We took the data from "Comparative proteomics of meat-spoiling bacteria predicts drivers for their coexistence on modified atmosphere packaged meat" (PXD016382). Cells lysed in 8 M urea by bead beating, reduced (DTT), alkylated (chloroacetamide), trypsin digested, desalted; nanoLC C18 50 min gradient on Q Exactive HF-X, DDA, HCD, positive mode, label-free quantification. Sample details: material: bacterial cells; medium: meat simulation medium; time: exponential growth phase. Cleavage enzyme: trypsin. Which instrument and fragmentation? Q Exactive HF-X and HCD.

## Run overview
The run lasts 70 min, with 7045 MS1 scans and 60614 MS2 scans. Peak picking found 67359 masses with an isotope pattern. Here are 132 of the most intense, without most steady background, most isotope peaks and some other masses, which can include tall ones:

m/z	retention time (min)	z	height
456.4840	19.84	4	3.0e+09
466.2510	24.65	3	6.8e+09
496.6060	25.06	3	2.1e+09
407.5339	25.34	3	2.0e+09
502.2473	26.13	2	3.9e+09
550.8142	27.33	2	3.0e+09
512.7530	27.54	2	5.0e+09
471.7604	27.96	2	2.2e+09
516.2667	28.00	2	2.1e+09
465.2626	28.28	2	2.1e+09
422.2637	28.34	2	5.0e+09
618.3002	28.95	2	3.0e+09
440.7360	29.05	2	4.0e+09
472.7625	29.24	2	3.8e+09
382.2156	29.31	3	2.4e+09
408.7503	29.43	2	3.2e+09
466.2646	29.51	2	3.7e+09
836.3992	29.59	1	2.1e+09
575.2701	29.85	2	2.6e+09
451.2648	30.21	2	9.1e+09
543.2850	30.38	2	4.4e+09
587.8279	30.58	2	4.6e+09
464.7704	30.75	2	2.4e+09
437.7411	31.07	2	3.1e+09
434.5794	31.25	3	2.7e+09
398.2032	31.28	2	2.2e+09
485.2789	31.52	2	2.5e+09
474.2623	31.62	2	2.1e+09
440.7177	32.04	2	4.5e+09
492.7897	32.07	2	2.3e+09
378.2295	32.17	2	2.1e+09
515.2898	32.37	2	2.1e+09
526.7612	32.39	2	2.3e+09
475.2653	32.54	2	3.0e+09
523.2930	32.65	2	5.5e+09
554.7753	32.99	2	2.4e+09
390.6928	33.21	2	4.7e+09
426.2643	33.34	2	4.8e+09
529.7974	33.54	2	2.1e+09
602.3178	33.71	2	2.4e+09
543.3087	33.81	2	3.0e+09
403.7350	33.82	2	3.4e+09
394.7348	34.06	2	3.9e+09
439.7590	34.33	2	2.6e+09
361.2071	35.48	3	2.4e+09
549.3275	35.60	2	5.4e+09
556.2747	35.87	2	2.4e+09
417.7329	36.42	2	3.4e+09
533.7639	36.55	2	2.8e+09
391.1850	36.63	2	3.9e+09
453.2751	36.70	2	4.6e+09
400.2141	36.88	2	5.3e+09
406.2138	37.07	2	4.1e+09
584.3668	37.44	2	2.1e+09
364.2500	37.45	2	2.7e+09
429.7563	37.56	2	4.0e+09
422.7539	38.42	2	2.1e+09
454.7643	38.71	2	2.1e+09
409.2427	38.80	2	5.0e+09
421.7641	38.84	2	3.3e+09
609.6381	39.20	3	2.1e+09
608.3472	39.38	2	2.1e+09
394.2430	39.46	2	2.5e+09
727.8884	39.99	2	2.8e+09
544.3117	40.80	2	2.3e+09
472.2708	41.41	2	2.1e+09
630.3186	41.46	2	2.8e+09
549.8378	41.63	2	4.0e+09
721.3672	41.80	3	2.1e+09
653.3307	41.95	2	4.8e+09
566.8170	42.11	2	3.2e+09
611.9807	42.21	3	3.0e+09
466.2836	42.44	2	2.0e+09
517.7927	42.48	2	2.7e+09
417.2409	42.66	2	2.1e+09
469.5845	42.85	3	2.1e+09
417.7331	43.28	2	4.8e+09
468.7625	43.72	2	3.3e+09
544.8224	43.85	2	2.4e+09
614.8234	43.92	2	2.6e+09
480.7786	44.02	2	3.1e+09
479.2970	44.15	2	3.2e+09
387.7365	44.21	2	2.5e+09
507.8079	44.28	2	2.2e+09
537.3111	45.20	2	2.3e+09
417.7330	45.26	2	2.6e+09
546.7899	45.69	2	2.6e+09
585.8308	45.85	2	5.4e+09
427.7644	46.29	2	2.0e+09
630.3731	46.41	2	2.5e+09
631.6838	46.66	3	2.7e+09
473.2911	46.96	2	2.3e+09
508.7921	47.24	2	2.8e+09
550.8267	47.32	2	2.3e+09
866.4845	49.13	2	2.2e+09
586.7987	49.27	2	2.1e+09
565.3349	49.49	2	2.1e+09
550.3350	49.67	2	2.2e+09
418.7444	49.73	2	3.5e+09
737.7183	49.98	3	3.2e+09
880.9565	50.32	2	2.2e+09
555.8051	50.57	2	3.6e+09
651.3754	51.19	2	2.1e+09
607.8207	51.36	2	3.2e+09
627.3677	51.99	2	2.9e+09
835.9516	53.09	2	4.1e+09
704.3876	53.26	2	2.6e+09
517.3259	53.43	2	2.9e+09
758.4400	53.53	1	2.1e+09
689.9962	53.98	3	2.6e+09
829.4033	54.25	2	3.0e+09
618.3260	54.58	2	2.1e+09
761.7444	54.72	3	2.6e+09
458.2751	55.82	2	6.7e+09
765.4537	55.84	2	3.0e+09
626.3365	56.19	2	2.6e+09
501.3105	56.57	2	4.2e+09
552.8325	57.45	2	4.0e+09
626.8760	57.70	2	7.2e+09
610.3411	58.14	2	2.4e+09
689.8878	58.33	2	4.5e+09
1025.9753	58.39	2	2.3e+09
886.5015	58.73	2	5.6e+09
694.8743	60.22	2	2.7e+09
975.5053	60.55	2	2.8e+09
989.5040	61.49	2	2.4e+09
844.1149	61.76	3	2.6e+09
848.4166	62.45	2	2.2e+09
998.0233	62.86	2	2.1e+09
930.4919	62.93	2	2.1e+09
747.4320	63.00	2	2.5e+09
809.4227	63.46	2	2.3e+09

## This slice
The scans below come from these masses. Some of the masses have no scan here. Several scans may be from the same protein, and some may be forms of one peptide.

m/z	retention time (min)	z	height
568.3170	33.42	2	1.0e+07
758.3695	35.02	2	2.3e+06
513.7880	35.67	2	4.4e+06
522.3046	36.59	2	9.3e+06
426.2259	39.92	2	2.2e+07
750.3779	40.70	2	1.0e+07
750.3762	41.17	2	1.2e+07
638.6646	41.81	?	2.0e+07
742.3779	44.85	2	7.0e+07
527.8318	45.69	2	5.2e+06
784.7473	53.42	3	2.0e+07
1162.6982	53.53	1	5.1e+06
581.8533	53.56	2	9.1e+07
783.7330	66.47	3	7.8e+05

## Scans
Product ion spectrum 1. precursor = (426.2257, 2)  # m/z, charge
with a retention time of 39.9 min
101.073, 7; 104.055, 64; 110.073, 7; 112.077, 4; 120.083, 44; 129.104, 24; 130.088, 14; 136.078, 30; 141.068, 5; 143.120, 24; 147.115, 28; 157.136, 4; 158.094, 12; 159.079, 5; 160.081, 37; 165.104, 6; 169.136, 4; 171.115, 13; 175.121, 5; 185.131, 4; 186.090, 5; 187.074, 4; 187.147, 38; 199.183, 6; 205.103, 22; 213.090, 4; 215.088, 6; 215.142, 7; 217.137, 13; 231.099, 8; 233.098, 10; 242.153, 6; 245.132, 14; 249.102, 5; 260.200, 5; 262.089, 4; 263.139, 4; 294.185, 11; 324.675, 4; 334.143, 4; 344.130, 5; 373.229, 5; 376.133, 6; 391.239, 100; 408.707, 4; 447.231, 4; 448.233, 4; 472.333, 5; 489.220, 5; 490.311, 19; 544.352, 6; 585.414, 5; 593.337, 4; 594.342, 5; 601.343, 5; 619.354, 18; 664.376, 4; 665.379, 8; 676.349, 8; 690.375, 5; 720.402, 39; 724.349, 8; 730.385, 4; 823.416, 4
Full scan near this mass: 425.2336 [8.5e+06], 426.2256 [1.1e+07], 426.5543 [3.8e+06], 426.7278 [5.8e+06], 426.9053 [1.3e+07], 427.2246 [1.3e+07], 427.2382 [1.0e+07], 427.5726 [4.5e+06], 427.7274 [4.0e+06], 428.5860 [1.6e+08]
Peptide call: MTEVPFK
Confidence: 0.99
Assignments:
y1+: 147.12
y2+: 294.19
y3+: 391.24
y4+: 490.31
y5+: 619.35
y6+: 720.40
b2+: 233.10
y1-H2O+: 129.10
y1-NH3+: 130.09
y3-H2O+: 373.23
y5-H2O+: 601.34
b2-H2O+: 215.09
b3-H2O+: 344.13
a2+: 205.10
int(TE-H2O): 213.09
int(PF-CO): 217.14
int(TE): 231.10
int(PF): 245.13
imm(M): 104.06
imm(F): 120.08

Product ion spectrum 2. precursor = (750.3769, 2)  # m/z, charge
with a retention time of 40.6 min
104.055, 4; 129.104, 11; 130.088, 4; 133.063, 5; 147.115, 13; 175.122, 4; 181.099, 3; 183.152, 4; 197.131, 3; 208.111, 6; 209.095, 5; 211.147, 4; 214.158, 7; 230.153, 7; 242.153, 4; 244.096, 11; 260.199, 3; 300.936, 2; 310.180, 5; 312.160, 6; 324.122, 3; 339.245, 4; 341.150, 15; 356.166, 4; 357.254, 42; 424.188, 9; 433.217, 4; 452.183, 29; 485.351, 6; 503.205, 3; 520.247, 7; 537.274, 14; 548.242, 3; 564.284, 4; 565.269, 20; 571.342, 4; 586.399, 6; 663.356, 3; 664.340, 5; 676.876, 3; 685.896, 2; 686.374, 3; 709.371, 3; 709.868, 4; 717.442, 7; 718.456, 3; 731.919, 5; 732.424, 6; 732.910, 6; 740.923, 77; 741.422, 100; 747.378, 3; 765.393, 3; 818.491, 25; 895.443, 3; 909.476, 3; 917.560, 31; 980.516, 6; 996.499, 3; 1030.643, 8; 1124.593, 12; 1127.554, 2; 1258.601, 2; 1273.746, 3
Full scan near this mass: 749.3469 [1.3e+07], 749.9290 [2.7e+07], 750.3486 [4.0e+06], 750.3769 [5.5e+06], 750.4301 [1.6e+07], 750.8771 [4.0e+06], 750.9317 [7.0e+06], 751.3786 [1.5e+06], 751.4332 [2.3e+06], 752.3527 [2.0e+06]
Peptide call: QLMM(ox)AEQQTLYK
Confidence: 0.90
Assignments:
y1+: 147.12
y2+: 310.18
y7+: 909.48
y8+: 980.52
y9+: 1127.55
y9++: 564.28
y10+: 1258.60
b2+: 242.15
y1-H2O+: 129.10
y1-NH3+: 130.09
b3-NH3+: 356.17
b4-NH3+: 503.21
a2+: 214.16
imm(M): 104.06
Probable second peptide in the scan: QPDQIVTMTKPLK, 2+, precursor 749.93. Ions: y2+ 260.20, b3+ 341.15, y3+ 357.25, y4+ 485.35, y5+ 586.40, y6+ 717.44, y7+ 818.49, y8+ 917.56, y9+ 1030.64

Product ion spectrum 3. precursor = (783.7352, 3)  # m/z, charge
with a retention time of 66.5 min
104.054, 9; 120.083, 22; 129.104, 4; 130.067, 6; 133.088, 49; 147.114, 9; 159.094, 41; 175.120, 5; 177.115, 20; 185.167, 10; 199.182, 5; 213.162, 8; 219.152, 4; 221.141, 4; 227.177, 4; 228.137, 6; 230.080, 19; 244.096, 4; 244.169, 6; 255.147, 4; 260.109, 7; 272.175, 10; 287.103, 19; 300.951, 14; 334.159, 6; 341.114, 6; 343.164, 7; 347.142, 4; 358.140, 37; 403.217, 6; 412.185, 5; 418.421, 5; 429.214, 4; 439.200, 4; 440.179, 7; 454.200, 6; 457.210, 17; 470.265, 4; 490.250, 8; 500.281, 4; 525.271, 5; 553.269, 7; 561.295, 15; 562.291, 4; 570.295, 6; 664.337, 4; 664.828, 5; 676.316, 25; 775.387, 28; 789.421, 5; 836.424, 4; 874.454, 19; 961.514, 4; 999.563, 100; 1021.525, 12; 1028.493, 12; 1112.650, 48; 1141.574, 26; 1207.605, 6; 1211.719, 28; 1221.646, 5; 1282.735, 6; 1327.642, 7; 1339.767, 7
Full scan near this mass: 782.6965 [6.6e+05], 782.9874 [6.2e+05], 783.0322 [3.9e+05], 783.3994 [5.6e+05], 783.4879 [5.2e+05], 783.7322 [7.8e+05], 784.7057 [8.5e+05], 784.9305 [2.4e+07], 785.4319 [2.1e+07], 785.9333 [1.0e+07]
Peptide call: SAFSALHGADAIWFVVDASMPR as its M+1 isotope
Confidence: 0.90
Assignments:
y1+: 175.12
y2+: 272.18
y3+: 403.22
y4+: 490.25
y6+: 676.32
y7+: 775.39
y8+: 874.45
y9+: 1021.53
y10+: 1207.61
b11+: 1028.49
b12+: 1141.57
b13++: 664.34
y2-NH3+: 255.15
y8-NH3++: 429.21
b12-H2O++: 562.29
int(GAD): 244.10
imm(M): 104.05
imm(F): 120.08
imm(W): 159.09

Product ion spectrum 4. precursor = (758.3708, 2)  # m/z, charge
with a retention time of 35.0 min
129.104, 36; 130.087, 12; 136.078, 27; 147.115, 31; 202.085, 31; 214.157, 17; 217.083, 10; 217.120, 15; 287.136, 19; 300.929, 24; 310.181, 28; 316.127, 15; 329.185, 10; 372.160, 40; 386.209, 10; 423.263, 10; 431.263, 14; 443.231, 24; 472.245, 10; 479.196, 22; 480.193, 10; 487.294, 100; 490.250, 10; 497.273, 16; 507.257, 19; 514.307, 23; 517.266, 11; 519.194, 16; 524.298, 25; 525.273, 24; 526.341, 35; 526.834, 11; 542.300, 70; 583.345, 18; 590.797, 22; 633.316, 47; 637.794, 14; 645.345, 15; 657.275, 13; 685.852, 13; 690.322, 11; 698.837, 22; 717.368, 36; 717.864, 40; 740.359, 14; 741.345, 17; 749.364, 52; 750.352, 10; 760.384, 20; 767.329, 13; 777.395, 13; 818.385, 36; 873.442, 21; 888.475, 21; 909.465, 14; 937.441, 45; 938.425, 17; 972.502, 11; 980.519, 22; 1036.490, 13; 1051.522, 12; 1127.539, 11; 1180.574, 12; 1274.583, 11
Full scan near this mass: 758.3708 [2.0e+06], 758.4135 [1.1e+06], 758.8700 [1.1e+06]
Compared with scan 2, the neutral mass is about 15.99 Da heavier. Recurring here: scan 2's y1+, y2+, y7+, y8+ and y9+. Moved by the same mass: scan 2's y10+ to 1274.58.
Peptide call: QLM(ox)M(ox)AEQQTLYK
Confidence: 0.99
Assignments:
y1+: 147.12
y2+: 310.18
y3+: 423.26
y4+: 524.30
y7+: 909.47
y8+: 980.52
y9+: 1127.54
y10+: 1274.58
y10++: 637.79
y1-H2O+: 129.10
y1-NH3+: 130.09
b3-NH3+: 372.16
b4-NH3+: 519.19
a2+: 214.16
prec-H2O++: 749.36
imm(Y): 136.08

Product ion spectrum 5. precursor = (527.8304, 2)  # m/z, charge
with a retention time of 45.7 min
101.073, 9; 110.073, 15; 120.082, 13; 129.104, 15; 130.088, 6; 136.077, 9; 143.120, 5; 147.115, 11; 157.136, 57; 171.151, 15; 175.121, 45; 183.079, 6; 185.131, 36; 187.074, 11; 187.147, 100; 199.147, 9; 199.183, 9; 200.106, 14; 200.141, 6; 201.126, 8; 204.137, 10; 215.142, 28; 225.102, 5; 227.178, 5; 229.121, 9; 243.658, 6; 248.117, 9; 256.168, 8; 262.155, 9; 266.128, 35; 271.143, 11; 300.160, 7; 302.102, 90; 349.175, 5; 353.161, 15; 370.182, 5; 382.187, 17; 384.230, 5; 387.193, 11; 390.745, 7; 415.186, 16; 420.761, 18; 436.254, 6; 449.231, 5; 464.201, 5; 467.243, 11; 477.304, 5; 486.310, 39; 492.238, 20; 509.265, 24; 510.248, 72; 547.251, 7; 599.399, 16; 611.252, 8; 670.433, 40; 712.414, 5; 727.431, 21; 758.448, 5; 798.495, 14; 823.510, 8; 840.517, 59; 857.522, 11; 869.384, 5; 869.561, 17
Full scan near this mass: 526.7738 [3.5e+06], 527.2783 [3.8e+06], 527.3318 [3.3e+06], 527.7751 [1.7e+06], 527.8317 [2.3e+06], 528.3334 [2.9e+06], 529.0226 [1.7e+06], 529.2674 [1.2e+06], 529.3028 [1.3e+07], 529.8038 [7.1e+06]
Peptide call: TIIGRPNVGK
Confidence: 0.99
Assignments:
y1+: 147.12
y2+: 204.14
y7+: 727.43
y8+: 840.52
y8++: 420.76
y9++: 477.30
b2+: 215.14
y1-H2O+: 129.10
y1-NH3+: 130.09
a2+: 187.15
int(NVG): 271.14

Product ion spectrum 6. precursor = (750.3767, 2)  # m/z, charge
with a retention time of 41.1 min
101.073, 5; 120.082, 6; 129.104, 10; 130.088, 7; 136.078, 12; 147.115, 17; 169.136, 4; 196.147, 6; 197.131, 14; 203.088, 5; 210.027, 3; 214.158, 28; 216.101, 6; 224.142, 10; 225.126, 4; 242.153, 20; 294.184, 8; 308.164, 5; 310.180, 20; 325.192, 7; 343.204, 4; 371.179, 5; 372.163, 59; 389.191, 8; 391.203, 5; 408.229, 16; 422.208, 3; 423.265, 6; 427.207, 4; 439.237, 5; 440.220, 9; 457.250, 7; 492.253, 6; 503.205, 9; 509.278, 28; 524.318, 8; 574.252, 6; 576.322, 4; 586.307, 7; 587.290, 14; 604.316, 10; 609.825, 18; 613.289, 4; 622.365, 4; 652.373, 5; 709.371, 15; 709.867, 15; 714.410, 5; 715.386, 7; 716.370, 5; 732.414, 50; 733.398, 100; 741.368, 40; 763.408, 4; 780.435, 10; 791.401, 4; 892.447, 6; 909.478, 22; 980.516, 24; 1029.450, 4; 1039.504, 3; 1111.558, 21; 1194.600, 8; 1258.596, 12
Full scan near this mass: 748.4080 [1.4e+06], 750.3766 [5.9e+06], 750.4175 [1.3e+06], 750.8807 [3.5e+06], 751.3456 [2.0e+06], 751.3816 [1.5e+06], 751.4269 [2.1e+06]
The same precursor as scan 2. A modification may sit on another residue here, which would move the fragments between the two sites. Recurring here: that scan's b2+, y1+, y2+, y7+, y8+ and y10+.
Peptide call: QLM(ox)MAEQQTLYK
Confidence: 0.99
Assignments:
y1+: 147.12
y2+: 310.18
y3+: 423.27
y4+: 524.32
y5+: 652.37
y6+: 780.44
y7+: 909.48
y8+: 980.52
y9+: 1111.56
y10+: 1258.60
b2+: 242.15
b3+: 389.19
y1-H2O+: 129.10
y1-NH3+: 130.09
y6-NH3+: 763.41
y7-NH3+: 892.45
y10-CH4SO+: 1194.60
b2-H2O+: 224.14
b2-NH3+: 225.13
b3-CH4SO+: 325.19
b3-H2O+: 371.18
b3-NH3+: 372.16
b4-NH3+: 503.21
a1+: 101.07
a2+: 214.16
prec-H2O++: 741.37
int(MA): 203.09
int(QTL): 343.20
imm(Y): 136.08

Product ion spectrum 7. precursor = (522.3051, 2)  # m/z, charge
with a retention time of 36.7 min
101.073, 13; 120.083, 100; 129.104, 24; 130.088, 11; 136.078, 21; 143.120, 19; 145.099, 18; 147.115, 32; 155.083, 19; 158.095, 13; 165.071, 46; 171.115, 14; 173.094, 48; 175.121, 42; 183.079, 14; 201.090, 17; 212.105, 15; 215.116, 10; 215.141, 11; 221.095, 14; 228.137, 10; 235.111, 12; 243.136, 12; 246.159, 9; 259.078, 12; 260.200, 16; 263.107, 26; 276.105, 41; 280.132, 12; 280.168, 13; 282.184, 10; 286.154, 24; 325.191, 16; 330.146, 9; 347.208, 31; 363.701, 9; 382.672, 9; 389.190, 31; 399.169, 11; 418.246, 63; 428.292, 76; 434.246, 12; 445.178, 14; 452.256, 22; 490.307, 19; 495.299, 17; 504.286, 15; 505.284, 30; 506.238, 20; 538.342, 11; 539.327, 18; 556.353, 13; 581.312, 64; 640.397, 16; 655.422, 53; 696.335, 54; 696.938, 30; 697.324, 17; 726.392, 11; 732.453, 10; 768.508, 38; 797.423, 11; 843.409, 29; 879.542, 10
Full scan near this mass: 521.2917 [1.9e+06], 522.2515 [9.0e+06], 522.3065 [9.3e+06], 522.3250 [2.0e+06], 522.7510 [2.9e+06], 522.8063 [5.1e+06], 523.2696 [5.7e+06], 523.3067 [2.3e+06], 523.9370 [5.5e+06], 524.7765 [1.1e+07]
Peptide call: M(ox)QIVQPALK
Confidence: 0.99
Assignments:
y1+: 147.12
y2+: 260.20
y4+: 428.29
y5+: 556.35
y6+: 655.42
y7+: 768.51
b2+: 276.11
b3+: 389.19
y1-H2O+: 129.10
y1-NH3+: 130.09
y5-NH3+: 539.33
y8-NH3+: 879.54
b2-CH4SO+: 212.11
b2-NH3+: 259.08
b3-CH4SO+: 325.19
prec-CH4SO++: 490.31
int(PAL): 282.18
imm(Q): 101.07
Probable second peptide in the scan: EAFDYATAR, 2+, precursor 522.25. Ions: y1+ 175.12, b2+ 201.09, y2+ 246.16, y3+ 347.21, y4+ 418.25, y5+ 581.31, y6+ 696.34, y7+ 843.41

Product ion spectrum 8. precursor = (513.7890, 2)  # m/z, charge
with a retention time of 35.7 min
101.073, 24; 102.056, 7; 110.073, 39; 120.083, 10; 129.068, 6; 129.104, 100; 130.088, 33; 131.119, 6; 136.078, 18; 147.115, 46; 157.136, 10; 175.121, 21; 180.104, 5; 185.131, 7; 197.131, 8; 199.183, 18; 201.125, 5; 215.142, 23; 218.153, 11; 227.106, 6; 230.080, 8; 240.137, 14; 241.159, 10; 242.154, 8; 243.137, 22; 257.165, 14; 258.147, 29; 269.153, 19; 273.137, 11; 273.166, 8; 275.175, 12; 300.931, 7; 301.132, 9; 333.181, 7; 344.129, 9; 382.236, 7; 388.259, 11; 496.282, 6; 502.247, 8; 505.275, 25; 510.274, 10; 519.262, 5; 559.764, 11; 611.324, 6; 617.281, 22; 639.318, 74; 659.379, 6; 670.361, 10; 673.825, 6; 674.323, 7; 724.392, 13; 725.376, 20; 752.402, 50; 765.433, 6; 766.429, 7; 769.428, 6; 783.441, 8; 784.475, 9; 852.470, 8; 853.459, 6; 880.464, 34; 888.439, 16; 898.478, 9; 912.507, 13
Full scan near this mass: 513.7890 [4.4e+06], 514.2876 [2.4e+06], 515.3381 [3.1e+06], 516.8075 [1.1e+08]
Peptide call: (pyro)-QRELELQK
Confidence: 0.98
Assignments:
y1+: 147.12
y2+: 275.18
y3+: 388.26
b4+: 510.27
b5+: 639.32
b6+: 752.40
b7+: 880.46
y1-H2O+: 129.10
y1-NH3+: 130.09
y2-H2O+: 257.17
y2-NH3+: 258.15
a5+: 611.32
a7+: 852.47
prec-NH3++: 505.28
imm(Q): 101.07
imm(E): 102.06

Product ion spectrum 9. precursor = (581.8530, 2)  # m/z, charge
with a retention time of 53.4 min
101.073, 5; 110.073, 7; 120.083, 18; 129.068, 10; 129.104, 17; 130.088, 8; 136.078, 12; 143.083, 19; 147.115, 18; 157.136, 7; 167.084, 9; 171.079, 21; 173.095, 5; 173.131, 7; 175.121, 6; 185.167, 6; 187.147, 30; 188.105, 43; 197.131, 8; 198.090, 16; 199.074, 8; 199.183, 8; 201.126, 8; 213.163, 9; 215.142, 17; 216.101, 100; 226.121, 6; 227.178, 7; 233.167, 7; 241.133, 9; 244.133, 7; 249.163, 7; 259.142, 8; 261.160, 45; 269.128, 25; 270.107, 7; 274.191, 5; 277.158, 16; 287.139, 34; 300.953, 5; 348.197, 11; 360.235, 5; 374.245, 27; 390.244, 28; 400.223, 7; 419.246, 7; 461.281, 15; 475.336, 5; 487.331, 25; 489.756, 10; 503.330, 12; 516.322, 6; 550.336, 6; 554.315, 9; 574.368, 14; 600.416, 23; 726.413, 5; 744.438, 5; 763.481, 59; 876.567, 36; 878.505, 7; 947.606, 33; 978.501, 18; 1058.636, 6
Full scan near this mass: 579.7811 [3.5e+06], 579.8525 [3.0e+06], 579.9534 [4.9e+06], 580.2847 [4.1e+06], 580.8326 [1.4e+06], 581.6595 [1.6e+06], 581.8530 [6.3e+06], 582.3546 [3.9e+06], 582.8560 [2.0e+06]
Peptide call: NTAIYLLINK
Confidence: 0.99
Assignments:
y1+: 147.12
y2+: 261.16
y3+: 374.25
y4+: 487.33
y5+: 600.42
y6+: 763.48
y7+: 876.57
y8+: 947.61
b2+: 216.10
b3+: 287.14
b4+: 400.22
y1-H2O+: 129.10
y1-NH3+: 130.09
y2-NH3+: 244.13
y9-NH3++: 516.32
b2-H2O+: 198.09
b2-NH3+: 199.07
b3-H2O+: 269.13
a2+: 188.11
a3+: 259.14
int(TA): 173.10
int(LL-CO): 199.18
int(LL): 227.18
int(IY-CO): 249.16
int(IY): 277.16
int(AIY): 348.20
int(IYL): 390.24
int(AIYL): 461.28
int(IYLL): 503.33
imm(Y): 136.08

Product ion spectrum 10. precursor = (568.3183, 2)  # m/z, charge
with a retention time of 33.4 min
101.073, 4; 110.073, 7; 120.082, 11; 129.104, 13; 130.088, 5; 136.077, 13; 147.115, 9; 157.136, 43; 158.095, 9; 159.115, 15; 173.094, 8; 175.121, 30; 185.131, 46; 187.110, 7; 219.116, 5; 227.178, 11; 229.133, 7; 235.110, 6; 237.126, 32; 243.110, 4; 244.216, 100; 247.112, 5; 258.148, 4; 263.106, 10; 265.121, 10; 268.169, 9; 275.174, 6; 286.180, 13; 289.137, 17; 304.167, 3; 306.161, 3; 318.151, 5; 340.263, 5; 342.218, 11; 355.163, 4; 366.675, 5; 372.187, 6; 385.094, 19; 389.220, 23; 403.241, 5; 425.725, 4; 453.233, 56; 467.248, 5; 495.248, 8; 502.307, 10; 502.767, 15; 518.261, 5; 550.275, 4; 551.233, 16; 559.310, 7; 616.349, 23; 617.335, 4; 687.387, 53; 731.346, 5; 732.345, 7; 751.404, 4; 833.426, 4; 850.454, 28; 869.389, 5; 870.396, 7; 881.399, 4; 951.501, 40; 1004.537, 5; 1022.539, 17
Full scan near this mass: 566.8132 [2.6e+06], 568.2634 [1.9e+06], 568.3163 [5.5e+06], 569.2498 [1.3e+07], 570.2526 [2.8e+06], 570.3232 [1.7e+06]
Peptide call: IATYANINQK
Confidence: 0.99
Assignments:
y1+: 147.12
y2+: 275.17
y3+: 389.22
y4+: 502.31
y5+: 616.35
y6+: 687.39
y7+: 850.45
y8+: 951.50
y9+: 1022.54
b2+: 185.13
b3+: 286.18
y1-H2O+: 129.10
y1-NH3+: 130.09
y2-NH3+: 258.15
y7-NH3+: 833.43
y8-H2O++: 467.25
y9-H2O+: 1004.54
y9-H2O++: 502.77
b3-H2O+: 268.17
a2+: 157.14
prec-H2O++: 559.31
int(AT): 173.09
int(YA): 235.11
int(TY-CO): 237.13
int(NQ): 243.11
int(TY-H2O): 247.11
int(TY): 265.12
imm(Q): 101.07
imm(Y): 136.08

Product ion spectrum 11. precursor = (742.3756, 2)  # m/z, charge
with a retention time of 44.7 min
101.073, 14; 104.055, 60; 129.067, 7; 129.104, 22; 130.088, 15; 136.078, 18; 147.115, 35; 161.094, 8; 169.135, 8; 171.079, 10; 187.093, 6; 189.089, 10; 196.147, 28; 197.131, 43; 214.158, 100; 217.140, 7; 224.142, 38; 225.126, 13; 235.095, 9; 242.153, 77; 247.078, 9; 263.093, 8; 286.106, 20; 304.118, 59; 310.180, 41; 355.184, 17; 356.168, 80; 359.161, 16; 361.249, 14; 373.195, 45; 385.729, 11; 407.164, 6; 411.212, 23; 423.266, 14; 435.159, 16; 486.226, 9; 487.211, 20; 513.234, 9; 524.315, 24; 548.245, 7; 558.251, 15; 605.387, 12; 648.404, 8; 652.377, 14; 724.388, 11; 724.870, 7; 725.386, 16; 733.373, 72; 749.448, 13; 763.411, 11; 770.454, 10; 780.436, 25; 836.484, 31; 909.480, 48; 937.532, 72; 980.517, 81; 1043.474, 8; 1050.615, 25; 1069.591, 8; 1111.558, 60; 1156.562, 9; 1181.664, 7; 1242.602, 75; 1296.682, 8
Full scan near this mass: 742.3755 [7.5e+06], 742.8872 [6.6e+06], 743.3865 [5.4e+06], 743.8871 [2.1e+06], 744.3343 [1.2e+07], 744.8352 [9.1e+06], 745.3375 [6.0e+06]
Against scan 6, the neutral mass is about 16.00 Da lighter. Recurring here: that scan's y2+, y3+, y4+, y5+, y6+, y7+, y8+ and y9+. Shifted by that mass: scan 6's b3+ to 373.20, y10+ to 1242.60.
Peptide call: QLMMAEQQTLYK
Confidence: 0.99
Assignments:
y1+: 147.12
y2+: 310.18
y3+: 423.27
y4+: 524.32
y5+: 652.38
y6+: 780.44
y7+: 909.48
y8+: 980.52
y9+: 1111.56
y10+: 1242.60
b2+: 242.15
b3+: 373.20
y1-H2O+: 129.10
y1-NH3+: 130.09
y6-NH3+: 763.41
b2-H2O+: 224.14
b2-NH3+: 225.13
b3-H2O+: 355.18
b3-NH3+: 356.17
b4-H2O+: 486.23
b4-NH3+: 487.21
b5-NH3+: 558.25
b9-H2O+: 1043.47
b10-H2O+: 1156.56
a1+: 101.07
a2+: 214.16
prec-H2O++: 733.37
int(MM-CO): 235.10
int(MM): 263.09
imm(M): 104.06
imm(Y): 136.08
Probable second peptide in the scan: STDMLTSTSTVTIK, 2+, precursor 742.89. Ions: b2+ 189.09, b3+ 304.12, y3+ 361.25, b4+ 435.16, b5+ 548.25, y6+ 648.40, y7+ 749.45, y8+ 836.48, y9+ 937.53, y10+ 1050.62, y11+ 1181.66, y12+ 1296.68

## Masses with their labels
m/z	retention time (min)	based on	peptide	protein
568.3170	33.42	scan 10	IATYANINQK	divIB
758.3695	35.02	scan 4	QLM(ox)M(ox)AEQQTLYK	yidC
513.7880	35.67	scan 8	(pyro)-QRELELQK	yidC
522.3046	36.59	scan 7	M(ox)QIVQPALK	yidC
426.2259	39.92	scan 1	MTEVPFK	era
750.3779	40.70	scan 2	QLMM(ox)AEQQTLYK	yidC
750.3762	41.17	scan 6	QLM(ox)MAEQQTLYK	yidC
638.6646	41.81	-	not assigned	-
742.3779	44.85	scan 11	QLMMAEQQTLYK	yidC
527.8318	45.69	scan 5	TIIGRPNVGK	era
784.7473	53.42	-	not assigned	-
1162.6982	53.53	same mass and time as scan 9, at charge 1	NTAIYLLINK	era
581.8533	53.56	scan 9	NTAIYLLINK	era
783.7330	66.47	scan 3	SAFSALHGADAIWFVVDASMPR as its M+1 isotope	era

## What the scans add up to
- Scans 1, 3, 5 and 9: 4 peptides of GTPase Era (era, A0A9Q3XTJ7). These scans cover residues 1-7, 12-21, 80-101 and 117-126 of its 303 residues.
- Scans 2, 4, 6, 7, 8 and 11: 3 peptides of Membrane protein insertase YidC (yidC, A0ABP2B8R5). These scans cover residues 94-102, 117-128 and 255-262 of its 279 residues.